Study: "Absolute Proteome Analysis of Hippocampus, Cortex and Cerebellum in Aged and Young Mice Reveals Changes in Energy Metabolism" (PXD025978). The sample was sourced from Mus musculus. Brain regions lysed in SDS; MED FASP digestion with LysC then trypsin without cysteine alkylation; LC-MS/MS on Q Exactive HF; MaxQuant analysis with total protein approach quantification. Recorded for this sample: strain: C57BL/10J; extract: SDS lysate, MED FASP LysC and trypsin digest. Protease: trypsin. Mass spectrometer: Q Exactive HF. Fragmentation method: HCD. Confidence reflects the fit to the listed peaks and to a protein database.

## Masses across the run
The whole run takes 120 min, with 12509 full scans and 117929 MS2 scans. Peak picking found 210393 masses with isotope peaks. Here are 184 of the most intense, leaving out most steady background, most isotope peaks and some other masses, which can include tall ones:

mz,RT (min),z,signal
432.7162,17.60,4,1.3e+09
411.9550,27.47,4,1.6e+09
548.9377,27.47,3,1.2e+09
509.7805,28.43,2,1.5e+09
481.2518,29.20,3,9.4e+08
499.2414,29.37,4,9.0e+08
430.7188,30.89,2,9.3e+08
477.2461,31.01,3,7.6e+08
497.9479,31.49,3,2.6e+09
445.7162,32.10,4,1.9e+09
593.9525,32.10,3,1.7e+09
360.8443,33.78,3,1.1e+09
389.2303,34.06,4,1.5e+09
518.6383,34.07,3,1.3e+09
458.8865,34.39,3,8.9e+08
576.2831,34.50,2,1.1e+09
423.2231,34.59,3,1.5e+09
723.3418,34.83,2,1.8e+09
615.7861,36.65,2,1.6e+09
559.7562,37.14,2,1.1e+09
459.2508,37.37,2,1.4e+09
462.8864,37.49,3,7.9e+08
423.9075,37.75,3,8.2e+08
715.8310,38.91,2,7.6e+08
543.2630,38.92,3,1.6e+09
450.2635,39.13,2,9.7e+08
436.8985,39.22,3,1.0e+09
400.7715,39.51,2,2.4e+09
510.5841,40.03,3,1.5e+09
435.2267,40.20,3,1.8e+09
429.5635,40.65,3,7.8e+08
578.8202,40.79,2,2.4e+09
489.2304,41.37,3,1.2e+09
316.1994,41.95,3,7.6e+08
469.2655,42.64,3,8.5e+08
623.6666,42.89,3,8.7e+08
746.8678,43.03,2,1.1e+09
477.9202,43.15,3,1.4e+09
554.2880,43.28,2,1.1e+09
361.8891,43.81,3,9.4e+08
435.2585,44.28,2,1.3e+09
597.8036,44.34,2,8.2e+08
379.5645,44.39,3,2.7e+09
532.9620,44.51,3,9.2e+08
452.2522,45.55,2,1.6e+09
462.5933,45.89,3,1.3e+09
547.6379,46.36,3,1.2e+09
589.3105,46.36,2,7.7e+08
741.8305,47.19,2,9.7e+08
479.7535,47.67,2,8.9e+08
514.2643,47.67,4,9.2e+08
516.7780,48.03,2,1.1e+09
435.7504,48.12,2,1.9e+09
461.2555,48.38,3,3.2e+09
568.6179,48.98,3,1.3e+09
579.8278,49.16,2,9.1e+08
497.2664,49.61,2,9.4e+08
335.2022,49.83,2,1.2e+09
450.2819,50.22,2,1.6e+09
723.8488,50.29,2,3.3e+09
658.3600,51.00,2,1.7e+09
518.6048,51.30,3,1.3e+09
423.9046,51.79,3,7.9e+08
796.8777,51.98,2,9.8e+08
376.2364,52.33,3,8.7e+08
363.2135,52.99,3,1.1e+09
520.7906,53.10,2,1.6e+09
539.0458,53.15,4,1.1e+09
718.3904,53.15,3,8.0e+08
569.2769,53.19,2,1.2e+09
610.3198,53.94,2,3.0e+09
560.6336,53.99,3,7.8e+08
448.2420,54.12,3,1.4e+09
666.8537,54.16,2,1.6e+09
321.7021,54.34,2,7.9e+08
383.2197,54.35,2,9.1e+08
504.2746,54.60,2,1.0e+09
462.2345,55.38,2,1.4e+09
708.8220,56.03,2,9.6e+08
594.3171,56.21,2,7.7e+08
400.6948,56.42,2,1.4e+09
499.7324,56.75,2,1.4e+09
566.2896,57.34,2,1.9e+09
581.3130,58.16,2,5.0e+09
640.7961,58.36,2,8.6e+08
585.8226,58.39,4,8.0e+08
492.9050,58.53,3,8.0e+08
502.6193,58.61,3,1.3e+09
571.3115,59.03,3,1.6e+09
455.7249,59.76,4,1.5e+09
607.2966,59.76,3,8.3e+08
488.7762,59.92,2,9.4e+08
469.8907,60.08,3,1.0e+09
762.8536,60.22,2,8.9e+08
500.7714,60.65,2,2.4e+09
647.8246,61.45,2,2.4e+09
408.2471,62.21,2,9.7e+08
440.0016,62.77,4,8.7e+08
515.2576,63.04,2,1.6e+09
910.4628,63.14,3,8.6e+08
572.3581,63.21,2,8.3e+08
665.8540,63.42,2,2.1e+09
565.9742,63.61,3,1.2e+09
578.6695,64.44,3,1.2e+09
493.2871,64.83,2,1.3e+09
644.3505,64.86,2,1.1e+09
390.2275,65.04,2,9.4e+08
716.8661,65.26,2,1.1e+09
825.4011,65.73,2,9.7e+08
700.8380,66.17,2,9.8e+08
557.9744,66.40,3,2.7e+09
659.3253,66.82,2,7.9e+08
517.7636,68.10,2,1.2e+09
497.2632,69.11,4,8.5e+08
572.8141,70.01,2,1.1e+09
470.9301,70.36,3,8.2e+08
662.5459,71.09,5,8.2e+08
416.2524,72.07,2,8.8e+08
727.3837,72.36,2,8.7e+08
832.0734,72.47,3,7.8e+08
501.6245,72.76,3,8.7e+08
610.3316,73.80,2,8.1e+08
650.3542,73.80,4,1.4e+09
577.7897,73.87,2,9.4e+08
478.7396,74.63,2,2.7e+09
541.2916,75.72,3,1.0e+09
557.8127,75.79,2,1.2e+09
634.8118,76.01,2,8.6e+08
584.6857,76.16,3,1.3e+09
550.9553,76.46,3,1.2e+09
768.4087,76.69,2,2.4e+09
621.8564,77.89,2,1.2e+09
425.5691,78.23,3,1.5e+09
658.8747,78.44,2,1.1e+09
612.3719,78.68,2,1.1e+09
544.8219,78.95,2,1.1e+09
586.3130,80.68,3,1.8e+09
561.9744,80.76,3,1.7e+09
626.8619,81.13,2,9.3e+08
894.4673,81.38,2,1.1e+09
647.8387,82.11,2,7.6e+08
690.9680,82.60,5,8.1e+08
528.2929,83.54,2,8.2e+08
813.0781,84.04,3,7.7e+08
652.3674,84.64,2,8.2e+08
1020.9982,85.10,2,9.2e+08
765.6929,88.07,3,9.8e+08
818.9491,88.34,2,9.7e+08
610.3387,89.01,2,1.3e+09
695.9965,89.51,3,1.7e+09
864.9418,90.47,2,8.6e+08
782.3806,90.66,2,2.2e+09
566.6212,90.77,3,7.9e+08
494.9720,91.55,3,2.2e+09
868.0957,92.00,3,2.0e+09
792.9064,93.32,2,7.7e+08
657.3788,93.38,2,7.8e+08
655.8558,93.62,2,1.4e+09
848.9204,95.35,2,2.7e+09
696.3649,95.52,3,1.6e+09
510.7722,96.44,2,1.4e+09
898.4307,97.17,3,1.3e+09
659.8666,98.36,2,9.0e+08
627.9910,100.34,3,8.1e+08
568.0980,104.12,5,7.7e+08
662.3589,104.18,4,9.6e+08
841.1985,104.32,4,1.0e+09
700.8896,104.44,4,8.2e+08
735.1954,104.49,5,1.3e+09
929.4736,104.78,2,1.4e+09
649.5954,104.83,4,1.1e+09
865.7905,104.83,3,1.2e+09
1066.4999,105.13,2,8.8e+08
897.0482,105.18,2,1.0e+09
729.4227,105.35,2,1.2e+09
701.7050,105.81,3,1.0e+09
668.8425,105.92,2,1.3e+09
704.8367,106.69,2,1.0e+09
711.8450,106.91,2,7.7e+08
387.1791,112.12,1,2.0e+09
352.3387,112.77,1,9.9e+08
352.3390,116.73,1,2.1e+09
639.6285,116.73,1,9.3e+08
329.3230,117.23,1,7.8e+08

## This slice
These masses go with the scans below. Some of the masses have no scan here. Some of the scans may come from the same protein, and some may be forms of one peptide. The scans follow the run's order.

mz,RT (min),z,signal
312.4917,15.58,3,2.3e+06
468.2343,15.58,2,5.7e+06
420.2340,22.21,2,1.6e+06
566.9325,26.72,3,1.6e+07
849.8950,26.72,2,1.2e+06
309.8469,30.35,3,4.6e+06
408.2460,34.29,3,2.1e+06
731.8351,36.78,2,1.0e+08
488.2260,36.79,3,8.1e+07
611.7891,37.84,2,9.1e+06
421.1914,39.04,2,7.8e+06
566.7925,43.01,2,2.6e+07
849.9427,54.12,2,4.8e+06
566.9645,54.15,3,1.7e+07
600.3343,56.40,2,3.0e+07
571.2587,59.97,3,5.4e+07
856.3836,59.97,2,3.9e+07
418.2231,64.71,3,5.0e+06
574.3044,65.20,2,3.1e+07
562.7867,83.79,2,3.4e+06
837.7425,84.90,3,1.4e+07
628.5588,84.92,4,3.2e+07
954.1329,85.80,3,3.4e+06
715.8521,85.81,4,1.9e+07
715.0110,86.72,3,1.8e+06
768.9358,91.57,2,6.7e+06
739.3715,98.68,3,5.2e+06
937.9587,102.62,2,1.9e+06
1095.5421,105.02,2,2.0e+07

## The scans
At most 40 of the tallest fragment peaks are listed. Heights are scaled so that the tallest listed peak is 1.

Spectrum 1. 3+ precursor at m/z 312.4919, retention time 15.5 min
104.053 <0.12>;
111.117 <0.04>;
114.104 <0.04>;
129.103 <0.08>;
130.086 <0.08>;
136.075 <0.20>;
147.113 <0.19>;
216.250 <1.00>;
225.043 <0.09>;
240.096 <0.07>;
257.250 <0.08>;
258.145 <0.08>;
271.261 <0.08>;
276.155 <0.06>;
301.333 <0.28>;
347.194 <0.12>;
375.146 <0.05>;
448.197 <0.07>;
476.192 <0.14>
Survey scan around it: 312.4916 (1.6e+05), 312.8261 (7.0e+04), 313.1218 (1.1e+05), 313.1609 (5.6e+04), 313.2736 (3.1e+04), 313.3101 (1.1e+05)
Fragment assignments: 129.103 = y1-H2O; 130.086 = y1-NH3; 147.113 = y1; 258.145 = y2-H2O; 276.155 = y2; 347.194 = y3; 375.146 = b3; 448.197 = a4; 476.192 = b4
Ranked matches:
1. DRCTLAEK [firm, 99%]
Protein: Cofilin-1 (Cfl1, P18760)

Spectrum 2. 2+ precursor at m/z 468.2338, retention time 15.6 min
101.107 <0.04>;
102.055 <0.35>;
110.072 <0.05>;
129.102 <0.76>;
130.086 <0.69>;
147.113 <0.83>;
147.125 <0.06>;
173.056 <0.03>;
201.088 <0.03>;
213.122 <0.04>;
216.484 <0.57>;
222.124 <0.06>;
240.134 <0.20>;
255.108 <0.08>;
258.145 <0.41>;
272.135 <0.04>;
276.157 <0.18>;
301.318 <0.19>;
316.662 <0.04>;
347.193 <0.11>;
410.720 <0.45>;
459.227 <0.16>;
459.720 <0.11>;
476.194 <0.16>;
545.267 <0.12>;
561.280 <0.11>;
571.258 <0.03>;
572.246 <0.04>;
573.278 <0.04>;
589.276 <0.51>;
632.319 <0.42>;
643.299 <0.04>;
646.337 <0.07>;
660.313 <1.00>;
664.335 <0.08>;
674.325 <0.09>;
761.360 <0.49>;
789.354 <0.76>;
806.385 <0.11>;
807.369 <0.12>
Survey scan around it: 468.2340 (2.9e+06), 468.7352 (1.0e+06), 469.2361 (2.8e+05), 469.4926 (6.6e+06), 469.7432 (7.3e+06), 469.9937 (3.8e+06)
Same neutral mass as scan 1, in a different charge state and at about the same time. The peaks in common include that scan's b4, y1, y2 and y3.
Fragment assignments: 101.107 = imm K; 102.055 = imm E; 129.102 = y1-H2O; 130.086 = y1-NH3; 147.113 = y1; 201.088 = int. AE; 255.108 = b2-NH3; 258.145 = y2-H2O; 272.135 = b2; 276.157 = y2; 347.193 = y3; 410.720 = y7^2; 459.227 = p-H2O^2; 459.720 = p-NH3^2; 476.194 = b4; 561.280 = a5; 571.258 = b5-H2O; 572.246 = b5-NH3; 589.276 = b5; 632.319 = a6; 660.313 = b6; 664.335 = y6; 761.360 = a7; 789.354 = b7
Ranked matches:
1. DRCTLAEK [firm, 99%]
Protein: Cofilin-1 (Cfl1, P18760)

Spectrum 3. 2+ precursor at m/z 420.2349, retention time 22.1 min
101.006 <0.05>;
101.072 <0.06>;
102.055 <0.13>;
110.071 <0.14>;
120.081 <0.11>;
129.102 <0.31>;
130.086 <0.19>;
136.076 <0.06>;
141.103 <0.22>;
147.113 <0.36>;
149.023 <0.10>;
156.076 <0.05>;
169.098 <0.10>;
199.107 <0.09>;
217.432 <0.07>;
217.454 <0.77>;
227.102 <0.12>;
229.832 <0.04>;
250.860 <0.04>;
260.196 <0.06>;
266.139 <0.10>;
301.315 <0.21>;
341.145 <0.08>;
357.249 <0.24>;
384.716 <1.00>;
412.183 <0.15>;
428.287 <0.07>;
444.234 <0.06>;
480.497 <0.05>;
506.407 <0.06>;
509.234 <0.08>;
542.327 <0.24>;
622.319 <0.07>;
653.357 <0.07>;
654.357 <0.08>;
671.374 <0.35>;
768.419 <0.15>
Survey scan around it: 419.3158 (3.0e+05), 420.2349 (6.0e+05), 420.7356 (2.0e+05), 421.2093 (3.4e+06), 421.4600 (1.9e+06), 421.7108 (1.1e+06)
Fragment assignments: 102.055 = imm E; 129.102 = y1-H2O; 130.086 = y1-NH3; 141.103 = a2; 147.113 = y1; 169.098 = b2; 199.107 = int. PE-CO; 227.102 = int. PE; 260.196 = y2; 341.145 = int. PEN; 357.249 = y3; 384.716 = y7^2; 412.183 = b4; 428.287 = y4; 509.234 = int. PENAP; 542.327 = y5; 622.319 = int. PENAPL; 653.357 = y6-H2O; 671.374 = y6; 768.419 = y7
Ranked matches:
1. APENAPLK [firm, 99%]
Protein: Cofilin-1 (Cfl1, P18760)

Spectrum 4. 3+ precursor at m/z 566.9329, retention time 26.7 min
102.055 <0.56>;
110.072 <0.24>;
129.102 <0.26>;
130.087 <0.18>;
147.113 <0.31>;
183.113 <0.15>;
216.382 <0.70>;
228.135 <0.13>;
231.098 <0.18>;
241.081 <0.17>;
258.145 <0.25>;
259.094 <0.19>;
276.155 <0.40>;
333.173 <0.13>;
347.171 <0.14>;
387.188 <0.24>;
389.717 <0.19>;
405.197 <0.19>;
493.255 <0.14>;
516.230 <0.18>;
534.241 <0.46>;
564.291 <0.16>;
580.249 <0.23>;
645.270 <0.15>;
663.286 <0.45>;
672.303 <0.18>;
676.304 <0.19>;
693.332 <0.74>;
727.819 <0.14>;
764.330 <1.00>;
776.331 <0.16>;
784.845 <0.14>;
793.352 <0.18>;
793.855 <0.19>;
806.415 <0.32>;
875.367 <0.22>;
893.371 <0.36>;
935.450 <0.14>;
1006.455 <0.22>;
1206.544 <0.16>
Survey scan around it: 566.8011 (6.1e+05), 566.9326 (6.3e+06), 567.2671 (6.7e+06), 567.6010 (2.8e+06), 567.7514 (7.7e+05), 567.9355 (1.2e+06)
Fragment assignments: 102.055 = imm E; 110.072 = imm H; 129.102 = y1-H2O; 130.087 = y1-NH3; 147.113 = y1; 228.135 = b2; 231.098 = int. ET; 241.081 = int. EE-H2O; 258.145 = y2-H2O; 259.094 = int. EE; 276.155 = y2; 347.171 = b6^2; 387.188 = y3-H2O; 405.197 = y3; 493.255 = b4; 516.230 = y4-H2O; 534.241 = y4; 564.291 = b5; 645.270 = y5-H2O; 663.286 = y5; 672.303 = y11^2; 676.304 = b6-NH3; 693.332 = b6; 727.819 = y12-NH3^2; 764.330 = y6; 784.845 = y13-NH3^2; 793.352 = y13^2; 793.855 = y13^2 isotope; 806.415 = b7; 875.367 = y7-H2O; 893.371 = y7; 935.450 = b8; 1006.455 = y8; 1206.544 = y10
Ranked matches:
1. LNQHAELETEEEEK [firm, 99%]
Protein: G protein-activated inward rectifier potassium channel 2 (Kcnj6, Q0VB45)

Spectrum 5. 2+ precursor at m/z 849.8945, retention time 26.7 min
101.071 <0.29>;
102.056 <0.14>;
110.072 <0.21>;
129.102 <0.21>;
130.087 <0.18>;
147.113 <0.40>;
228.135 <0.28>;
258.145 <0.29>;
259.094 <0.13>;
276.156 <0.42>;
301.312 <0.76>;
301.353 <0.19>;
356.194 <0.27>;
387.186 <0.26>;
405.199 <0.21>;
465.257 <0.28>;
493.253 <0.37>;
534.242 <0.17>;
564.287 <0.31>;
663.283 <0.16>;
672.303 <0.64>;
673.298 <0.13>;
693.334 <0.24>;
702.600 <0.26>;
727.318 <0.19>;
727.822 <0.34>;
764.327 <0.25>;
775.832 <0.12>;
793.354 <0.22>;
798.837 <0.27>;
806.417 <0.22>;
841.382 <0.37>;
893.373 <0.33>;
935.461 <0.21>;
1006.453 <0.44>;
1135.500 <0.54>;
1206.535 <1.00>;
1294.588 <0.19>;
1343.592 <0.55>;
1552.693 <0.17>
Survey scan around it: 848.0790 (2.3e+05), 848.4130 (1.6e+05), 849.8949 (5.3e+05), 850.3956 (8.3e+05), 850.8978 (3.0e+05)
Same neutral mass as scan 4, at another charge and at about the same time. Shared peaks include that scan's y4, y5, y6, y7, y8, y10, y11^2 and y13^2.
Fragment assignments: 101.071 = imm Q; 102.056 = imm E; 110.072 = imm H; 129.102 = y1-H2O; 130.087 = y1-NH3; 147.113 = y1; 228.135 = b2; 258.145 = y2-H2O; 259.094 = int. EE; 276.156 = y2; 356.194 = b3; 387.186 = y3-H2O; 405.199 = y3; 465.257 = a4; 493.253 = b4; 534.242 = y4; 564.287 = b5; 663.283 = y5; 672.303 = y11^2; 693.334 = b6; 727.318 = y12-H2O^2; 727.822 = y12-NH3^2; 764.327 = y6; 793.354 = y13^2; 806.417 = b7; 841.382 = p-NH3^2; 893.373 = y7; 935.461 = b8; 1006.453 = y8; 1135.500 = y9; 1206.535 = y10; 1294.588 = b11; 1343.592 = y11; 1552.693 = b13
Ranked matches:
1. LNQHAELETEEEEK [firm, 99%]
Protein: G protein-activated inward rectifier potassium channel 2 (Kcnj6, Q0VB45)

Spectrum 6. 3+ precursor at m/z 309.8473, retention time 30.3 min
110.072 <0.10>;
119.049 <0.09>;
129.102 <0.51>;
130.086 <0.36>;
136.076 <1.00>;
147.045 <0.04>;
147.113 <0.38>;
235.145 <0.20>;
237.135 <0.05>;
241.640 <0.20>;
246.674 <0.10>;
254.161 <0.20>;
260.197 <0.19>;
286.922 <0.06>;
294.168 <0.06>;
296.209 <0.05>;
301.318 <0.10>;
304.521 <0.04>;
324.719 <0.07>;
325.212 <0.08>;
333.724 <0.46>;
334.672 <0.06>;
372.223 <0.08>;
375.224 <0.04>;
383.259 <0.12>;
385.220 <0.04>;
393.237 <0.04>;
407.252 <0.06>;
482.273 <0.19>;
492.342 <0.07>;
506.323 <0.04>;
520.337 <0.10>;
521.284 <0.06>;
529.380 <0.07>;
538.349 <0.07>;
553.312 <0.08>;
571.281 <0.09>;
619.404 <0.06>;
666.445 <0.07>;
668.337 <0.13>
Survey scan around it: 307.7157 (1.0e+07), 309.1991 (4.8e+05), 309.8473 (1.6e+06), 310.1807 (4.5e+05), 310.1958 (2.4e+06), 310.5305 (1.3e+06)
Fragment assignments: 129.102 = y1-H2O; 130.086 = y1-NH3; 147.113 = y1; 237.135 = b2-NH3; 241.640 = b4^2; 254.161 = b2; 260.197 = y2; 334.672 = b6^2; 375.224 = y3; 385.220 = int. RID; 482.273 = b4; 553.312 = b5; 668.337 = b6
Ranked matches:
1. PRIDADLK [firm, 99%]
Protein: GMP reductase 1 (Gmpr, Q9DCZ1)

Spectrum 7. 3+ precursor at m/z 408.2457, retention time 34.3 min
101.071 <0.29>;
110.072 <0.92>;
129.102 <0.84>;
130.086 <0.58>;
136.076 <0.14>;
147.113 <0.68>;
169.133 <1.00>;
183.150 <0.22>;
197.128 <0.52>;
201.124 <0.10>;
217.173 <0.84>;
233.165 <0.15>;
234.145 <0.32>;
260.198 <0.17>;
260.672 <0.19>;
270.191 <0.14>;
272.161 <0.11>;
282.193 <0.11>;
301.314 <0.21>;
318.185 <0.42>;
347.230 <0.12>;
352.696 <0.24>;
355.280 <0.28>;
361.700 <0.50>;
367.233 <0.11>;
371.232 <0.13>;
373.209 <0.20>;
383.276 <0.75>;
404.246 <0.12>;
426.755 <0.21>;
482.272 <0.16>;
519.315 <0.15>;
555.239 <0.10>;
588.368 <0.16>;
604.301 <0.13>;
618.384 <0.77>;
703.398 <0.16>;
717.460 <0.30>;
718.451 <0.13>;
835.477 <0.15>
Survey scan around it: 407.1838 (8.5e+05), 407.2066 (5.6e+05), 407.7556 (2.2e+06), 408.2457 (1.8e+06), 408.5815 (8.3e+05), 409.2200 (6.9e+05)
Fragment assignments: 101.071 = imm Q; 110.072 = imm H; 129.102 = y1-H2O; 130.086 = y1-NH3; 147.113 = y1; 201.124 = int. SL; 260.198 = y2; 260.672 = b4^2; 270.191 = b2; 318.185 = b5^2; 352.696 = b6-H2O^2; 355.280 = a3; 361.700 = b6^2; 371.232 = y3-NH3; 383.276 = b3; 482.272 = b8^2; 588.368 = y5; 703.398 = y6; 835.477 = b7
Ranked matches:
1. RIIHDSLQLK [firm, 99%]
Protein: RNA N(6)-adenosine-methyltransferase METTL16 (Mettl16, Q9CQG2)

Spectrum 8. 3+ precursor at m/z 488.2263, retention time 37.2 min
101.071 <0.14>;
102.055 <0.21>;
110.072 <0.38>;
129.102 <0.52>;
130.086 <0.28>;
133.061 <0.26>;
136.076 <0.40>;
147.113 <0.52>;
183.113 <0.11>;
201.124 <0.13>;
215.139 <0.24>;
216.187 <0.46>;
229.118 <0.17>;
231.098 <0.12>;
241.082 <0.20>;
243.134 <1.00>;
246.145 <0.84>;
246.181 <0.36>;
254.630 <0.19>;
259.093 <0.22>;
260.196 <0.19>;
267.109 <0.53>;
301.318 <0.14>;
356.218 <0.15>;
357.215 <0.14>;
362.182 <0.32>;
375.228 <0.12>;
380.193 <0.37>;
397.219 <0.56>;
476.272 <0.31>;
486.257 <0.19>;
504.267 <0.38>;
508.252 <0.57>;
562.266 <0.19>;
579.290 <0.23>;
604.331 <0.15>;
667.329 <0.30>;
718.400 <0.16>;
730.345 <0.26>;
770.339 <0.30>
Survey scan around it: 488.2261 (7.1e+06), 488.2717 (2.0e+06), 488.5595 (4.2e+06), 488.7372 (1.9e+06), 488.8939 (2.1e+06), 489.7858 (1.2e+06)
Fragment assignments: 101.071 = imm Q; 102.055 = imm E; 110.072 = imm H; 129.102 = y1-H2O; 130.086 = y1-NH3; 136.076 = imm Y; 147.113 = y1; 201.124 = int. EV-CO; 215.139 = int. EL-CO; 229.118 = int. EV; 231.098 = int. EE-CO; 241.082 = int. EE-H2O; 243.134 = int. EL; 246.181 = y2; 254.630 = b4^2; 259.093 = int. EE; 267.109 = b2; 357.215 = y3-H2O; 362.182 = b3-H2O; 375.228 = y3; 380.193 = b3; 486.257 = y4-H2O; 504.267 = y4; 508.252 = b4; 562.266 = b5-NH3; 579.290 = b5; 667.329 = y5; 770.339 = y6
Ranked matches:
1. HELQANCYEEVK [firm, 99%]
Protein: Cofilin-1 (Cfl1, P18760)

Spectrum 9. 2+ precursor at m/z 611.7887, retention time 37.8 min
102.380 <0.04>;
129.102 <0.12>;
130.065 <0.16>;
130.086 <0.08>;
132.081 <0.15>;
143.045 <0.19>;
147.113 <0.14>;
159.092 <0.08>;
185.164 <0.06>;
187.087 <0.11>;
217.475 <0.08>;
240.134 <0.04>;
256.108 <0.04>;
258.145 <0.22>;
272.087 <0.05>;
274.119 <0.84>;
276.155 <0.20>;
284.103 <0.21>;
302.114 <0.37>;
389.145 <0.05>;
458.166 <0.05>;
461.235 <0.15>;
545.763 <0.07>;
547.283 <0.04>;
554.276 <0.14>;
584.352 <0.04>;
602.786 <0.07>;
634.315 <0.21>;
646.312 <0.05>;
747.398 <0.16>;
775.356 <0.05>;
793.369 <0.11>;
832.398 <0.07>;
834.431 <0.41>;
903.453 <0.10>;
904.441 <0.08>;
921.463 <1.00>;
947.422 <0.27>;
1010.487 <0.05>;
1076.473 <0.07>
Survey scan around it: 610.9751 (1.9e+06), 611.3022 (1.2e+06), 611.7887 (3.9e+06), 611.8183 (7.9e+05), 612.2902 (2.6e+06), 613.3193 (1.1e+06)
Fragment assignments: 129.102 = y1-H2O; 130.086 = y1-NH3; 147.113 = y1; 159.092 = imm W; 258.145 = y2-H2O; 274.119 = a2; 276.155 = y2; 284.103 = b2-H2O; 302.114 = b2; 389.145 = b3; 458.166 = b4-H2O; 461.235 = y8^2; 545.763 = y9-NH3^2; 547.283 = y4; 554.276 = y9^2; 602.786 = p-H2O^2; 634.315 = y5; 747.398 = y6; 832.398 = b7; 834.431 = y7; 903.453 = y8-H2O; 904.441 = y8-NH3; 921.463 = y8; 947.422 = b8; 1076.473 = b9
Ranked matches:
1. DWSSLSRDEK [firm, 99%]
Protein: Cytochrome c oxidase subunit 4 isoform 1, mitochondrial (Cox4i1, P19783)

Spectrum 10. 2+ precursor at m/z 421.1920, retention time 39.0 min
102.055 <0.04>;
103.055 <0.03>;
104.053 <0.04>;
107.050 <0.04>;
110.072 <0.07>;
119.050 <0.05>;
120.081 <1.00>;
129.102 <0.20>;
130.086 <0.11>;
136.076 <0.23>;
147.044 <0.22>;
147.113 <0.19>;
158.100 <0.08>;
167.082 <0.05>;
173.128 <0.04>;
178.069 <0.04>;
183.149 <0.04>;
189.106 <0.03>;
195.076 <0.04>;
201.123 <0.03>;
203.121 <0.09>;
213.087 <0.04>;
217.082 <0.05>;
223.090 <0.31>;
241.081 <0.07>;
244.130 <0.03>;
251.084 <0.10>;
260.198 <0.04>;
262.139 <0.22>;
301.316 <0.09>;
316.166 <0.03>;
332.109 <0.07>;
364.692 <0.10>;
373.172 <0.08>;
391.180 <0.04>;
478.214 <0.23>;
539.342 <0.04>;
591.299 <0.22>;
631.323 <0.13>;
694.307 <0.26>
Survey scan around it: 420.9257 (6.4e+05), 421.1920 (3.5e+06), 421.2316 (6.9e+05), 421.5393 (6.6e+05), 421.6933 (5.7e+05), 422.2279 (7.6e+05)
Fragment assignments: 102.055 = imm E; 120.081 = imm F; 129.102 = y1-H2O; 130.086 = y1-NH3; 147.113 = y1; 173.128 = int. LS-CO; 201.123 = int. LS; 217.082 = int. SE; 223.090 = a2; 244.130 = y2-H2O; 251.084 = b2; 262.139 = y2; 332.109 = int. SED; 373.172 = y3-H2O; 391.180 = y3; 478.214 = y4; 591.299 = y5; 694.307 = y6
Ranked matches:
1. FCLSEDK [firm, 99%]
Protein: Cofilin-1 (Cfl1, P18760)

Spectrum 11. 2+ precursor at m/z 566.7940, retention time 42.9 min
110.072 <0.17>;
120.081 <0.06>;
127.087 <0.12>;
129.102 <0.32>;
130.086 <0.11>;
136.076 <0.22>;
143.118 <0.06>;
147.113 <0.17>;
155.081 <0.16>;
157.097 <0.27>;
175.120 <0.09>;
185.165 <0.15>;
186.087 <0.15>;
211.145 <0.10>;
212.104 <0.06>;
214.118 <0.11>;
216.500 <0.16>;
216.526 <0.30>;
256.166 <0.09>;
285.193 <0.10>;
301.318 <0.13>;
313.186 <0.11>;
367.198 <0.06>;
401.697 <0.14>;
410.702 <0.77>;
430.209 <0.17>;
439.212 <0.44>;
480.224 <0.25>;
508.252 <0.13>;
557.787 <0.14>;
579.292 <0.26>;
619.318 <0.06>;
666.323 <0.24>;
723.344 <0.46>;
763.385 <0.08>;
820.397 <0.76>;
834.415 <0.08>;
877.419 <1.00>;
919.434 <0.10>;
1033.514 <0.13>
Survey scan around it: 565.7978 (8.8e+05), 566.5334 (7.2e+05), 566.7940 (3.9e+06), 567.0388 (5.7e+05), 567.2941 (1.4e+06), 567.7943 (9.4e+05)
Fragment assignments: 127.087 = int. GP-CO; 129.102 = a2; 155.081 = int. GP; 157.097 = b2; 175.120 = y1; 212.104 = int. GPG; 214.118 = int. GVG; 256.166 = b3; 285.193 = a4; 313.186 = b4; 401.697 = y8-H2O^2; 410.702 = y8^2; 430.209 = y9-H2O^2; 439.212 = y9^2; 480.224 = y4; 508.252 = y11-H2O^2; 557.787 = p-H2O^2; 579.292 = y5; 666.323 = y6; 723.344 = y7; 820.397 = y8; 877.419 = y9; 1033.514 = y11
Ranked matches:
1. VGVGPGSVCTTR [firm, 99%]
Protein: GMP reductase 1 (Gmpr, Q9DCZ1)

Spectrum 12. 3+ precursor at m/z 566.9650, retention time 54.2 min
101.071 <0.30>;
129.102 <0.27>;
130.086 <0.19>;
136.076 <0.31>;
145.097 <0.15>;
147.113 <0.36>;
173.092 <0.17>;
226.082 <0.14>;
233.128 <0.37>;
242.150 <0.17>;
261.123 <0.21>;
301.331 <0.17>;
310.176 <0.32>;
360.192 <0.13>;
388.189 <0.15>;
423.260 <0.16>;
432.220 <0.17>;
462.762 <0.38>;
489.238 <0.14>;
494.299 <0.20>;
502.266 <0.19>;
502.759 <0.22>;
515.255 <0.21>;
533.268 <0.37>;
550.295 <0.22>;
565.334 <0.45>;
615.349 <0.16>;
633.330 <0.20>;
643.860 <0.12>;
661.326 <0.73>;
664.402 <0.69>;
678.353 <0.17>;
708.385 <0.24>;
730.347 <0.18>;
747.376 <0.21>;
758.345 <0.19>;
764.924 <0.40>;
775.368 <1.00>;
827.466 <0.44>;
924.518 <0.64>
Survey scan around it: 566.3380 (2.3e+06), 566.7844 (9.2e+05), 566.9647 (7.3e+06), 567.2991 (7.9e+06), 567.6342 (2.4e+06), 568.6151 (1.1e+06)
Fragment assignments: 101.071 = imm Q; 129.102 = y1-H2O; 130.086 = y1-NH3; 136.076 = imm Y; 147.113 = y1; 233.128 = int. PY-CO; 242.150 = int. VAA; 261.123 = int. PY; 310.176 = y2; 360.192 = int. PYV; 388.189 = b7^2; 423.260 = y3; 432.220 = b4; 462.762 = y8^2; 494.299 = y4; 502.266 = int. PYVAA; 515.255 = b5-H2O; 533.268 = b5; 565.334 = y5; 615.349 = int. PYVAAL; 633.330 = a6; 661.326 = b6; 664.402 = y6; 747.376 = a7; 758.345 = b7-NH3; 775.368 = b7; 827.466 = y7; 924.518 = y8
Ranked matches:
1. SRSTTQNPYVAALYK [firm, 99%]
Protein: Phospholipid phosphatase 3 (Plpp3, Q99JY8)

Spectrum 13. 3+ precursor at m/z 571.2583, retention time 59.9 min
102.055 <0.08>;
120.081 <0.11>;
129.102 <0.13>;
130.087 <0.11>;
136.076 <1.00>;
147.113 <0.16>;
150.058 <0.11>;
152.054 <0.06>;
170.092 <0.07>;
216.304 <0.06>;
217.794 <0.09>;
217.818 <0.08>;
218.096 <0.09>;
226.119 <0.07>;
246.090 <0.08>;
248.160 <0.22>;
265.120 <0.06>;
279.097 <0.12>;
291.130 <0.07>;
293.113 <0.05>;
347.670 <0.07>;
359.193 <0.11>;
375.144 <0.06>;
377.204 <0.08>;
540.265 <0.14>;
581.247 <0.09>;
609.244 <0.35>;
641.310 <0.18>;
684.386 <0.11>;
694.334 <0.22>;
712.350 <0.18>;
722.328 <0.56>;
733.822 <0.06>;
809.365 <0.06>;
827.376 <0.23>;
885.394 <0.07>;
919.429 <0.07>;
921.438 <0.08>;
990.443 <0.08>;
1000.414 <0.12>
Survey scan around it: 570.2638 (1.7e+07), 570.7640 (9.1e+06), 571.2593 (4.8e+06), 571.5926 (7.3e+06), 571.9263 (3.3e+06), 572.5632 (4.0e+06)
Fragment assignments: 102.055 = imm E; 129.102 = y1-H2O; 130.087 = y1-NH3; 136.076 = imm Y; 147.113 = y1; 248.160 = y2; 265.120 = int. TY; 279.097 = int. YD; 293.113 = int. YE; 347.670 = y6-H2O^2; 359.193 = y3-H2O; 375.144 = b3; 377.204 = y3; 540.265 = y4; 581.247 = a5; 609.244 = b5; 641.310 = y5; 694.334 = y6-H2O; 712.350 = y6; 722.328 = b6; 809.365 = y7-H2O; 827.376 = y7; 885.394 = b7; 990.443 = y8; 1000.414 = b8
Ranked matches:
1. DCRYALYDATYETK [firm, 99%]
Protein: Cofilin-1 (Cfl1, P18760) (or a close relative)

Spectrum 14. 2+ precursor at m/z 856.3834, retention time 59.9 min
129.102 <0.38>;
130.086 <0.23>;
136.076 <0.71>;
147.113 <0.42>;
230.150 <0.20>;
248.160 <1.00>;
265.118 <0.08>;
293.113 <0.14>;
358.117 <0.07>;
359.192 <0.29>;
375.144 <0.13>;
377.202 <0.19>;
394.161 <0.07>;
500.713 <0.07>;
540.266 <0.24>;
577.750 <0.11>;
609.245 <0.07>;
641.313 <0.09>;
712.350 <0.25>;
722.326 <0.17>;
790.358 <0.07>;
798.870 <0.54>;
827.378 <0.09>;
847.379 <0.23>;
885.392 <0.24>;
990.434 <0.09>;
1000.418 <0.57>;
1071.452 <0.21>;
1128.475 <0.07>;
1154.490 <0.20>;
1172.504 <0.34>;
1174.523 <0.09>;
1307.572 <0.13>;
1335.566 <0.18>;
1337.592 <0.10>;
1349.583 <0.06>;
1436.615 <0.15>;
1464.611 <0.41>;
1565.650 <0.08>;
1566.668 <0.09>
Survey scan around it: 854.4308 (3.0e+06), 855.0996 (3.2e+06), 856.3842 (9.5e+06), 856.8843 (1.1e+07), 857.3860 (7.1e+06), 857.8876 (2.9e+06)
Same neutral mass as scan 13, in a different charge state and at about the same time. The peaks in common include scan 13's y1, y2, y3, y4, y5, y6, y7 and y8.
Fragment assignments: 129.102 = y1-H2O; 130.086 = y1-NH3; 136.076 = imm Y; 147.113 = y1; 230.150 = y2-H2O; 248.160 = y2; 265.118 = int. TY; 293.113 = int. YE; 358.117 = b3-NH3; 359.192 = y3-H2O; 375.144 = b3; 377.202 = y3; 394.161 = int. TYE; 500.713 = b8^2; 540.266 = y4; 577.750 = b10-H2O^2; 609.245 = b5; 641.313 = y5; 712.350 = y6; 722.326 = b6; 790.358 = y13-NH3^2; 798.870 = y13^2; 827.378 = y7; 847.379 = p-H2O^2; 885.392 = b7; 990.434 = y8; 1000.418 = b8; 1071.452 = b9; 1154.490 = b10-H2O; 1172.504 = b10; 1307.572 = a11; 1335.566 = b11; 1436.615 = a12; 1464.611 = b12; 1565.650 = b13
Ranked matches:
1. DCRYALYDATYETK [firm, 99%]
Protein: Cofilin-1 (Cfl1, P18760) (or a close relative)

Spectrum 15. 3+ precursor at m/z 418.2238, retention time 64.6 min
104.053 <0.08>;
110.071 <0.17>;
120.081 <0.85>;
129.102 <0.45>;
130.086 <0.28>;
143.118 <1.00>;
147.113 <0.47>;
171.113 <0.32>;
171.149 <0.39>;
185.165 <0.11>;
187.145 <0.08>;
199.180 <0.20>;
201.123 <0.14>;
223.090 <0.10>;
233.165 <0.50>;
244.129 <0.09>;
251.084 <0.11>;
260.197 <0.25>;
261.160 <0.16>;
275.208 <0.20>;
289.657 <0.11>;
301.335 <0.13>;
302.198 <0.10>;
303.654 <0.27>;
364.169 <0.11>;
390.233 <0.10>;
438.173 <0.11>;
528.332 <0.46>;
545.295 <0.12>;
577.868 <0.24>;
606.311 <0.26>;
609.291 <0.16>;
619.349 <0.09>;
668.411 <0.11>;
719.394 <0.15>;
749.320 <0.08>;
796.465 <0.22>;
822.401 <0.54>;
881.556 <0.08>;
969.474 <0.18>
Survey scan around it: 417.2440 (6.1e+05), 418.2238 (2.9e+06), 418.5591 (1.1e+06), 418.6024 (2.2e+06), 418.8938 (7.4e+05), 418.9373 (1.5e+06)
Fragment assignments: 120.081 = imm F; 129.102 = y1-H2O; 130.086 = y1-NH3; 143.118 = a2; 147.113 = y1; 171.113 = b2; 201.123 = int. LS; 223.090 = int. FC-CO; 233.165 = int. LF-CO; 244.129 = int. DK; 251.084 = int. FC; 261.160 = int. LF; 275.208 = y2; 303.654 = y5^2; 364.169 = int. LFC; 390.233 = y3; 606.311 = y5; 719.394 = y6; 822.401 = y7; 969.474 = y8
Ranked matches:
1. AVLFCLSEDKK [firm, 99%]
Protein: Cofilin-1 (Cfl1, P18760)

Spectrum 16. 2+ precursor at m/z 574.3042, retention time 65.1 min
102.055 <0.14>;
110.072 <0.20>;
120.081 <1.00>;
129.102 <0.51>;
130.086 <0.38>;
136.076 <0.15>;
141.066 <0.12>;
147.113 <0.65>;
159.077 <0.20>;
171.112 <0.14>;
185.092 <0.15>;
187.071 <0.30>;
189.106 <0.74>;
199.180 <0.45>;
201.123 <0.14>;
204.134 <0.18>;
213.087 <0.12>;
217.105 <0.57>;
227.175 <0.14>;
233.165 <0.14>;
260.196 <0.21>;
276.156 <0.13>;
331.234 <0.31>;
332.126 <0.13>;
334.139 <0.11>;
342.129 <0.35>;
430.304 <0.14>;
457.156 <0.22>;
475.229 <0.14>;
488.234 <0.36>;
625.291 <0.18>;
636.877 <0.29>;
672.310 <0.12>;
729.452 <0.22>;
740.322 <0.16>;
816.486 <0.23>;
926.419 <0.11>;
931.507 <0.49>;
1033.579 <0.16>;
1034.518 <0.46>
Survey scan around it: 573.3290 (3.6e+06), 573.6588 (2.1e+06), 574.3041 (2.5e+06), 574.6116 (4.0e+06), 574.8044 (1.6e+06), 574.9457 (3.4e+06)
Fragment assignments: 102.055 = imm E; 129.102 = y1-H2O; 130.086 = y1-NH3; 147.113 = y1; 159.077 = int. GE-CO; 171.112 = int. VA; 187.071 = int. GE; 189.106 = a2; 217.105 = b2; 260.196 = y2; 331.234 = y3; 332.126 = b3; 430.304 = y4; 729.452 = y7; 816.486 = y8; 931.507 = y9; 1034.518 = y10
Ranked matches:
1. LCDSGELVAIK [firm, 99%]
Protein: Glycogen synthase kinase-3 beta (Gsk3b, Q9WV60)
Likely co-fragmented peptide: LLDPEDISVDHPDEK (3+), giving 227.175 = b2; 276.156 = y2; 488.234 = y4; 625.291 = y5; 740.322 = y6; 926.419 = y8

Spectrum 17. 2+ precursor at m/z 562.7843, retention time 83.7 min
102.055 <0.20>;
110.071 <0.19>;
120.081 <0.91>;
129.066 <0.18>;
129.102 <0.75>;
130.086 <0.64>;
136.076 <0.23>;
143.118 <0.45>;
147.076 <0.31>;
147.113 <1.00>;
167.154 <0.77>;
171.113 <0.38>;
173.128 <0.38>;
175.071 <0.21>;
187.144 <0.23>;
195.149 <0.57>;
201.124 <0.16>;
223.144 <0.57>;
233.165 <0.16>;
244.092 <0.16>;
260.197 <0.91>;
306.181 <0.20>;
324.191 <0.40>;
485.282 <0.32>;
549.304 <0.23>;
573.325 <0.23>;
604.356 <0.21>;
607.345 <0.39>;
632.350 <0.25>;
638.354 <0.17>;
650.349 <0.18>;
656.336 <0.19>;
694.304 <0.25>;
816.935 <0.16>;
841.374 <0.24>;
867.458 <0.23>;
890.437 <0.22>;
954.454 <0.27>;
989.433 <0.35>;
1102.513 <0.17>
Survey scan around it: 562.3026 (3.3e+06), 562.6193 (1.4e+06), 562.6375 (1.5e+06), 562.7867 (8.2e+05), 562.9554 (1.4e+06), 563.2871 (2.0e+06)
Relative to scan 15, the neutral mass is about 128.10 Da lighter. Recurring here: that scan's b2 and y1. Shifted by that mass: that scan's y7 to 694.304 (y6 here), y8 to 841.374 (y7 here).
Fragment assignments: 102.055 = imm E; 120.081 = imm F; 129.102 = y1-H2O; 130.086 = y1-NH3; 143.118 = a2; 147.113 = y1; 171.113 = b2; 694.304 = y6; 841.374 = y7; 954.454 = y8
Ranked matches:
1. AVLFCLSEDK [good, 90%]
Protein: Cofilin-1 (Cfl1, P18760)

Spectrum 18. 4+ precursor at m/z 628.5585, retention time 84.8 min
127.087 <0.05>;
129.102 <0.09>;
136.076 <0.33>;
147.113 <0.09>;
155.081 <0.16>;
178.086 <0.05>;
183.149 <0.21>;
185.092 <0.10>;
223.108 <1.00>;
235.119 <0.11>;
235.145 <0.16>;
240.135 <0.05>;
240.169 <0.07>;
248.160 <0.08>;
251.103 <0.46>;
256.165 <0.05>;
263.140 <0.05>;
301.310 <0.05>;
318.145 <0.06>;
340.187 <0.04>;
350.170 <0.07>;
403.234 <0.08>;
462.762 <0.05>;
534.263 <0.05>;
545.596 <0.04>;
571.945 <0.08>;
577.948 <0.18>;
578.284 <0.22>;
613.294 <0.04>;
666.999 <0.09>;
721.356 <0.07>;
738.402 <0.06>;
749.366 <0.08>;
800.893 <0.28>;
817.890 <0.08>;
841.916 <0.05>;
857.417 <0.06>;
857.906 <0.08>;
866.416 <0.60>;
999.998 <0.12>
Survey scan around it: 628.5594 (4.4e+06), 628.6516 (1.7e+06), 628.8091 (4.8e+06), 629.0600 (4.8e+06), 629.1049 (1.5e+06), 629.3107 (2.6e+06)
Fragment assignments: 127.087 = int. GP-CO; 129.102 = y1-H2O; 136.076 = imm Y; 147.113 = y1; 155.081 = int. GP; 223.108 = a2; 235.119 = int. PH; 235.145 = int. YV-CO; 248.160 = y2; 251.103 = b2; 263.140 = int. YV; 318.145 = int. YGP; 350.170 = b3; 545.596 = y13^3; 577.948 = y14^3; 578.284 = y14^3 isotope; 666.999 = y17^3; 721.356 = y18^3; 749.366 = y12^2; 817.890 = y13^2; 857.417 = y14-H2O^2; 857.906 = y14-NH3^2; 866.416 = y14^2; 999.998 = y17^2
Ranked matches:
1. SYVYGPIPHTFDRDWVAMQTK [good, 90%]
Protein: Cytochrome c oxidase subunit 4 isoform 1, mitochondrial (Cox4i1, P19783)

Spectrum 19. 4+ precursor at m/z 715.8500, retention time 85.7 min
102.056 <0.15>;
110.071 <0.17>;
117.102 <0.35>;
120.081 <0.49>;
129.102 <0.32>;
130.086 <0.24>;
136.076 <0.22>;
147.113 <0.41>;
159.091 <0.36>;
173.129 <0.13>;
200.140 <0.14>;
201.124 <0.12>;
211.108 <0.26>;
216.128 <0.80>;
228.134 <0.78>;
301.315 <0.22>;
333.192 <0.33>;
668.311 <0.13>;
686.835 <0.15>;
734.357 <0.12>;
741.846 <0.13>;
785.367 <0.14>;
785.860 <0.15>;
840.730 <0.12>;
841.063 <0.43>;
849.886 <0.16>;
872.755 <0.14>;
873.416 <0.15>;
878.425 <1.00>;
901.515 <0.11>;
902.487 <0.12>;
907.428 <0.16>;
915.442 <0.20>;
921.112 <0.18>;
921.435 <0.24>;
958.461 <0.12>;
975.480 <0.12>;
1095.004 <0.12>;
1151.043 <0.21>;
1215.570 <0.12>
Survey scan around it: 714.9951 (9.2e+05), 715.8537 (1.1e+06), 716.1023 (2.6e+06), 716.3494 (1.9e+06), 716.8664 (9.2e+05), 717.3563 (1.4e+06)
Fragment assignments: 102.056 = imm E; 120.081 = imm F; 129.102 = y1-H2O; 130.086 = y1-NH3; 136.076 = imm Y; 147.113 = y1; 159.091 = imm W; 200.140 = a2; 211.108 = b2-NH3; 228.134 = b2; 333.192 = y2; 668.311 = y11^2; 734.357 = y6; 741.846 = y12^2; 785.367 = y13^2; 840.730 = y20^3; 849.886 = y14^2; 873.416 = y7-NH3; 878.425 = y21^3; 901.515 = b7; 921.112 = y22^3
Ranked matches:
1. VQLYRIQFNESFAEMNRGTNEWK [firm, 99%]
Protein: Cytochrome c oxidase subunit 4 isoform 1, mitochondrial (Cox4i1, P19783)

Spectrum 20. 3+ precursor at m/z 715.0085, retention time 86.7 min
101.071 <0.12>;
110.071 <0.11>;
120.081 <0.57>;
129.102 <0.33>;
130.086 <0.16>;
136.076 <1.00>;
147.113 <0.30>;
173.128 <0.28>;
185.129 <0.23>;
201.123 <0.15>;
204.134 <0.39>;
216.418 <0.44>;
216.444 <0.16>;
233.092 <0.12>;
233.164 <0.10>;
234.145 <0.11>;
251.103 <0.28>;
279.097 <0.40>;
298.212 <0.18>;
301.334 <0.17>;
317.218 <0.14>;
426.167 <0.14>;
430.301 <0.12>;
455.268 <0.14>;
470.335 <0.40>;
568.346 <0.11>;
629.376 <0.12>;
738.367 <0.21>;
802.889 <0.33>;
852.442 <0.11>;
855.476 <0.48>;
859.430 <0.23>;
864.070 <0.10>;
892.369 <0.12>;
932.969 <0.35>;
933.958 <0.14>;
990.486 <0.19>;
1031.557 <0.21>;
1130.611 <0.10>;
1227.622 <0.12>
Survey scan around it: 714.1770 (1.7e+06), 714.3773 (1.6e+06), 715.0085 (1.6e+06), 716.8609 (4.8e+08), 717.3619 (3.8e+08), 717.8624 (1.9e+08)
Fragment assignments: 120.081 = imm F; 129.102 = y1-H2O; 130.086 = y1-NH3; 136.076 = imm Y; 147.113 = y1; 204.134 = y2; 251.103 = a2; 279.097 = b2; 317.218 = y3; 426.167 = b3; 430.301 = y4; 738.367 = y14^2; 802.889 = y15^2; 859.430 = y16^2; 932.969 = y17^2; 990.486 = y18^2
Ranked matches:
1. YDFIEIRDGDSESADLLGK [firm, 99%]
Protein: Neuropilin-2 (Nrp2, O35375)

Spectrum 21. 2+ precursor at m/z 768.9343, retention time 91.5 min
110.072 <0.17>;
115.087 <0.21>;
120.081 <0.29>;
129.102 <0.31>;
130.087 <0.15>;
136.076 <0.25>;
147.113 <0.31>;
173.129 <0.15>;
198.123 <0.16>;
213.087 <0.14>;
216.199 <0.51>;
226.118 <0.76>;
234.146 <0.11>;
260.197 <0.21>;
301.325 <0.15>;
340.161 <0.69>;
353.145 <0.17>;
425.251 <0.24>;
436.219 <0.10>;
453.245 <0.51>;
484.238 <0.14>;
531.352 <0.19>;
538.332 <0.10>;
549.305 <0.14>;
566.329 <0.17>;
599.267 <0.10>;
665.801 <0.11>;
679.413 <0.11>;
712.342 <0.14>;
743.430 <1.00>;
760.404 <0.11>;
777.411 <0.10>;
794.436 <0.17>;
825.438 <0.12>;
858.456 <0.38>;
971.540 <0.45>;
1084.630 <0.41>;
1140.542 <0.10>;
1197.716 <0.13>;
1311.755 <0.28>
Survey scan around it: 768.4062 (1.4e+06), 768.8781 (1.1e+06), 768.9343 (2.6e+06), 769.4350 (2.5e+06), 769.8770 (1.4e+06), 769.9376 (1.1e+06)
Fragment assignments: 129.102 = y1-H2O; 130.087 = y1-NH3; 147.113 = y1; 198.123 = a2; 213.087 = int. DP; 226.118 = b2; 260.197 = y2; 340.161 = b3; 425.251 = a4; 436.219 = b4-NH3; 453.245 = b4; 484.238 = int. PDTAV; 531.352 = y5; 538.332 = a5; 549.305 = b5-NH3; 566.329 = b5; 679.413 = b6; 743.430 = y7; 777.411 = b7-NH3; 794.436 = b7; 858.456 = y8; 971.540 = y9; 1084.630 = y10; 1197.716 = y11; 1311.755 = y12
Ranked matches:
1. PQNLLLDPDTAVLK [firm, 99%]
Protein: Glycogen synthase kinase-3 beta (Gsk3b, Q9WV60)

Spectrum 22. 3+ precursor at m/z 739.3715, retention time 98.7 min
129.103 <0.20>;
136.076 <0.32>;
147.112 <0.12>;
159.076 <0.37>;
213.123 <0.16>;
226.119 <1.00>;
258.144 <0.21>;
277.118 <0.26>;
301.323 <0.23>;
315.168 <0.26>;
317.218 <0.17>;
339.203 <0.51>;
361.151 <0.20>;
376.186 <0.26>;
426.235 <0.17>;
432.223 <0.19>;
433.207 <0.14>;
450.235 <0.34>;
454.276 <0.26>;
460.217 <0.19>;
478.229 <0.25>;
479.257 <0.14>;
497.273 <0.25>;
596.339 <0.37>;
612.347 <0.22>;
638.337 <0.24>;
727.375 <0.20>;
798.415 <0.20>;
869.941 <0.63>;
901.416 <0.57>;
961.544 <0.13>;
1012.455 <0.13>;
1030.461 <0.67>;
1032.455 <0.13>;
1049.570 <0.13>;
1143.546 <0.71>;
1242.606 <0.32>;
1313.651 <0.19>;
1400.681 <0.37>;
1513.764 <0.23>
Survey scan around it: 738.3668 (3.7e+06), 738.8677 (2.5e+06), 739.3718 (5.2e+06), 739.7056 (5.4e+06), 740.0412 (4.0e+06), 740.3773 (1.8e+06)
Fragment assignments: 129.103 = y1-H2O; 136.076 = imm Y; 147.112 = y1; 159.076 = b2; 226.119 = int. PQ; 258.144 = b3; 315.168 = b4; 317.218 = y3; 339.203 = int. PQL; 426.235 = int. PQLS; 450.235 = a5; 454.276 = y4; 460.217 = b5-H2O; 478.229 = b5; 497.273 = int. PQLSA; 596.339 = int. PQLSAV; 612.347 = y6; 727.375 = y7; 798.415 = y8; 869.941 = y17^2; 901.416 = y9; 1012.455 = y10-H2O; 1030.461 = y10; 1143.546 = y11; 1242.606 = y12; 1313.651 = y13; 1400.681 = y14; 1513.764 = y15
Ranked matches:
1. TGVGYPQLSAVIECADSAHGLK [firm, 99%]
Protein: GMP reductase 1 (Gmpr, Q9DCZ1)

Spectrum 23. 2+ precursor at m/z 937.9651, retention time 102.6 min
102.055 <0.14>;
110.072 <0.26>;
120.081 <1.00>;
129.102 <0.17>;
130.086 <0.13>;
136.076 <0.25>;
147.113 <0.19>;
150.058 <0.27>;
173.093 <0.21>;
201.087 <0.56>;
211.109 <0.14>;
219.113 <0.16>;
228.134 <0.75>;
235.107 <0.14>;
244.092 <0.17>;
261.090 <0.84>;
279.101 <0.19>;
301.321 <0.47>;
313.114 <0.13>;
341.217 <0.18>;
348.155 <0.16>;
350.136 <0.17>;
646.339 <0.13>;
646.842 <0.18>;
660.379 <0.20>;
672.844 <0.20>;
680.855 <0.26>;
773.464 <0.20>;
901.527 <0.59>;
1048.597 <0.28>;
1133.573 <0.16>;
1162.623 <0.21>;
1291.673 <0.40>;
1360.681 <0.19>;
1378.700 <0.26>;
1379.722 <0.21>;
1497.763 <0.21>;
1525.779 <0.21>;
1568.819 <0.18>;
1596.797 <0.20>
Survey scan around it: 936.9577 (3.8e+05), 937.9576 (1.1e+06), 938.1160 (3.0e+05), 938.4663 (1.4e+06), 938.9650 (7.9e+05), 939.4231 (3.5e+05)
Fragment assignments: 102.055 = imm E; 120.081 = imm F; 136.076 = imm Y; 150.058 = y1; 173.093 = int. AE-CO; 201.087 = int. AE; 211.109 = b2-NH3; 219.113 = int. FA; 228.134 = b2; 235.107 = int. SF; 244.092 = int. NE; 261.090 = y2-H2O; 279.101 = y2; 341.217 = b3; 348.155 = int. FAE; 350.136 = y3; 646.339 = b10^2; 646.842 = b10^2 isotope; 660.379 = b5; 680.855 = b11-H2O^2; 773.464 = b6; 901.527 = b7; 1048.597 = b8; 1162.623 = b9; 1291.673 = b10; 1360.681 = b11-H2O; 1378.700 = b11; 1525.779 = b12; 1568.819 = a13; 1596.797 = b13
Ranked matches:
1. VQLYRIQFNESFAEM [good, 90%]
Protein: Cytochrome c oxidase subunit 4 isoform 1, mitochondrial (Cox4i1, P19783)

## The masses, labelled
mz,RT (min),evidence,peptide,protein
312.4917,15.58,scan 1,DRCTLAEK,Cfl1
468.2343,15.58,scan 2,DRCTLAEK,Cfl1
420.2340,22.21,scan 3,APENAPLK,Cfl1
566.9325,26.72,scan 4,LNQHAELETEEEEK,Kcnj6
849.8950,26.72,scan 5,LNQHAELETEEEEK,Kcnj6
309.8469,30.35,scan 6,PRIDADLK,Gmpr
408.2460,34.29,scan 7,RIIHDSLQLK,Mettl16
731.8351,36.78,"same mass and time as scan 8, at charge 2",HELQANCYEEVK,Cfl1
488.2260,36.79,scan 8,HELQANCYEEVK,Cfl1
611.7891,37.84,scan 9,DWSSLSRDEK,Cox4i1
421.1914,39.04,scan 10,FCLSEDK,Cfl1
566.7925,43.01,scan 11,VGVGPGSVCTTR,Gmpr
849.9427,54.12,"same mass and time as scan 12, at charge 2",SRSTTQNPYVAALYK,Plpp3
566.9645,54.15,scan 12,SRSTTQNPYVAALYK,Plpp3
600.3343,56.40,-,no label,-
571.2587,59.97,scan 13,DCRYALYDATYETK,Cfl1 (or a close relative)
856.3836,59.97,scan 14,DCRYALYDATYETK,Cfl1 (or a close relative)
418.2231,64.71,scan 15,AVLFCLSEDKK,Cfl1
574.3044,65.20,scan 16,LCDSGELVAIK,Gsk3b
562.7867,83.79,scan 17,AVLFCLSEDK,Cfl1
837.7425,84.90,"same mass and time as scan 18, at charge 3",SYVYGPIPHTFDRDWVAMQTK,Cox4i1
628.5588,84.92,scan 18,SYVYGPIPHTFDRDWVAMQTK,Cox4i1
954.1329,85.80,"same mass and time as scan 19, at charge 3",VQLYRIQFNESFAEMNRGTNEWK,Cox4i1
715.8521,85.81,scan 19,VQLYRIQFNESFAEMNRGTNEWK,Cox4i1
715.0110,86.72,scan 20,YDFIEIRDGDSESADLLGK,Nrp2
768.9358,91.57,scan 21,PQNLLLDPDTAVLK,Gsk3b
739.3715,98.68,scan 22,TGVGYPQLSAVIECADSAHGLK,Gmpr
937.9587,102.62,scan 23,VQLYRIQFNESFAEM,Cox4i1
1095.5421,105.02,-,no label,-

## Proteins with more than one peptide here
- Scans 1, 2, 3, 8, 10, 13, 14, 15 and 17: 7 peptides of Cofilin-1 (Cfl1, P18760). These scans cover residues 35-45, 79-92, 105-112 and 133-152 of its 166 residues. 1 of the peptides could also come from a close relative.
- Scans 6, 11 and 22: 3 peptides of GMP reductase 1 (Gmpr, Q9DCZ1). These scans cover residues 2-9, 178-189 and 192-213 of its 345 residues.
- Scans 9, 18, 19 and 23: 4 peptides of Cytochrome c oxidase subunit 4 isoform 1, mitochondrial (Cox4i1, P19783). These scans cover residues 69-101 and 123-143 of its 169 residues.
- Scans 16 and 21: 2 peptides of Glycogen synthase kinase-3 beta (Gsk3b, Q9WV60). These scans cover residues 75-85 and 184-197 of its 420 residues.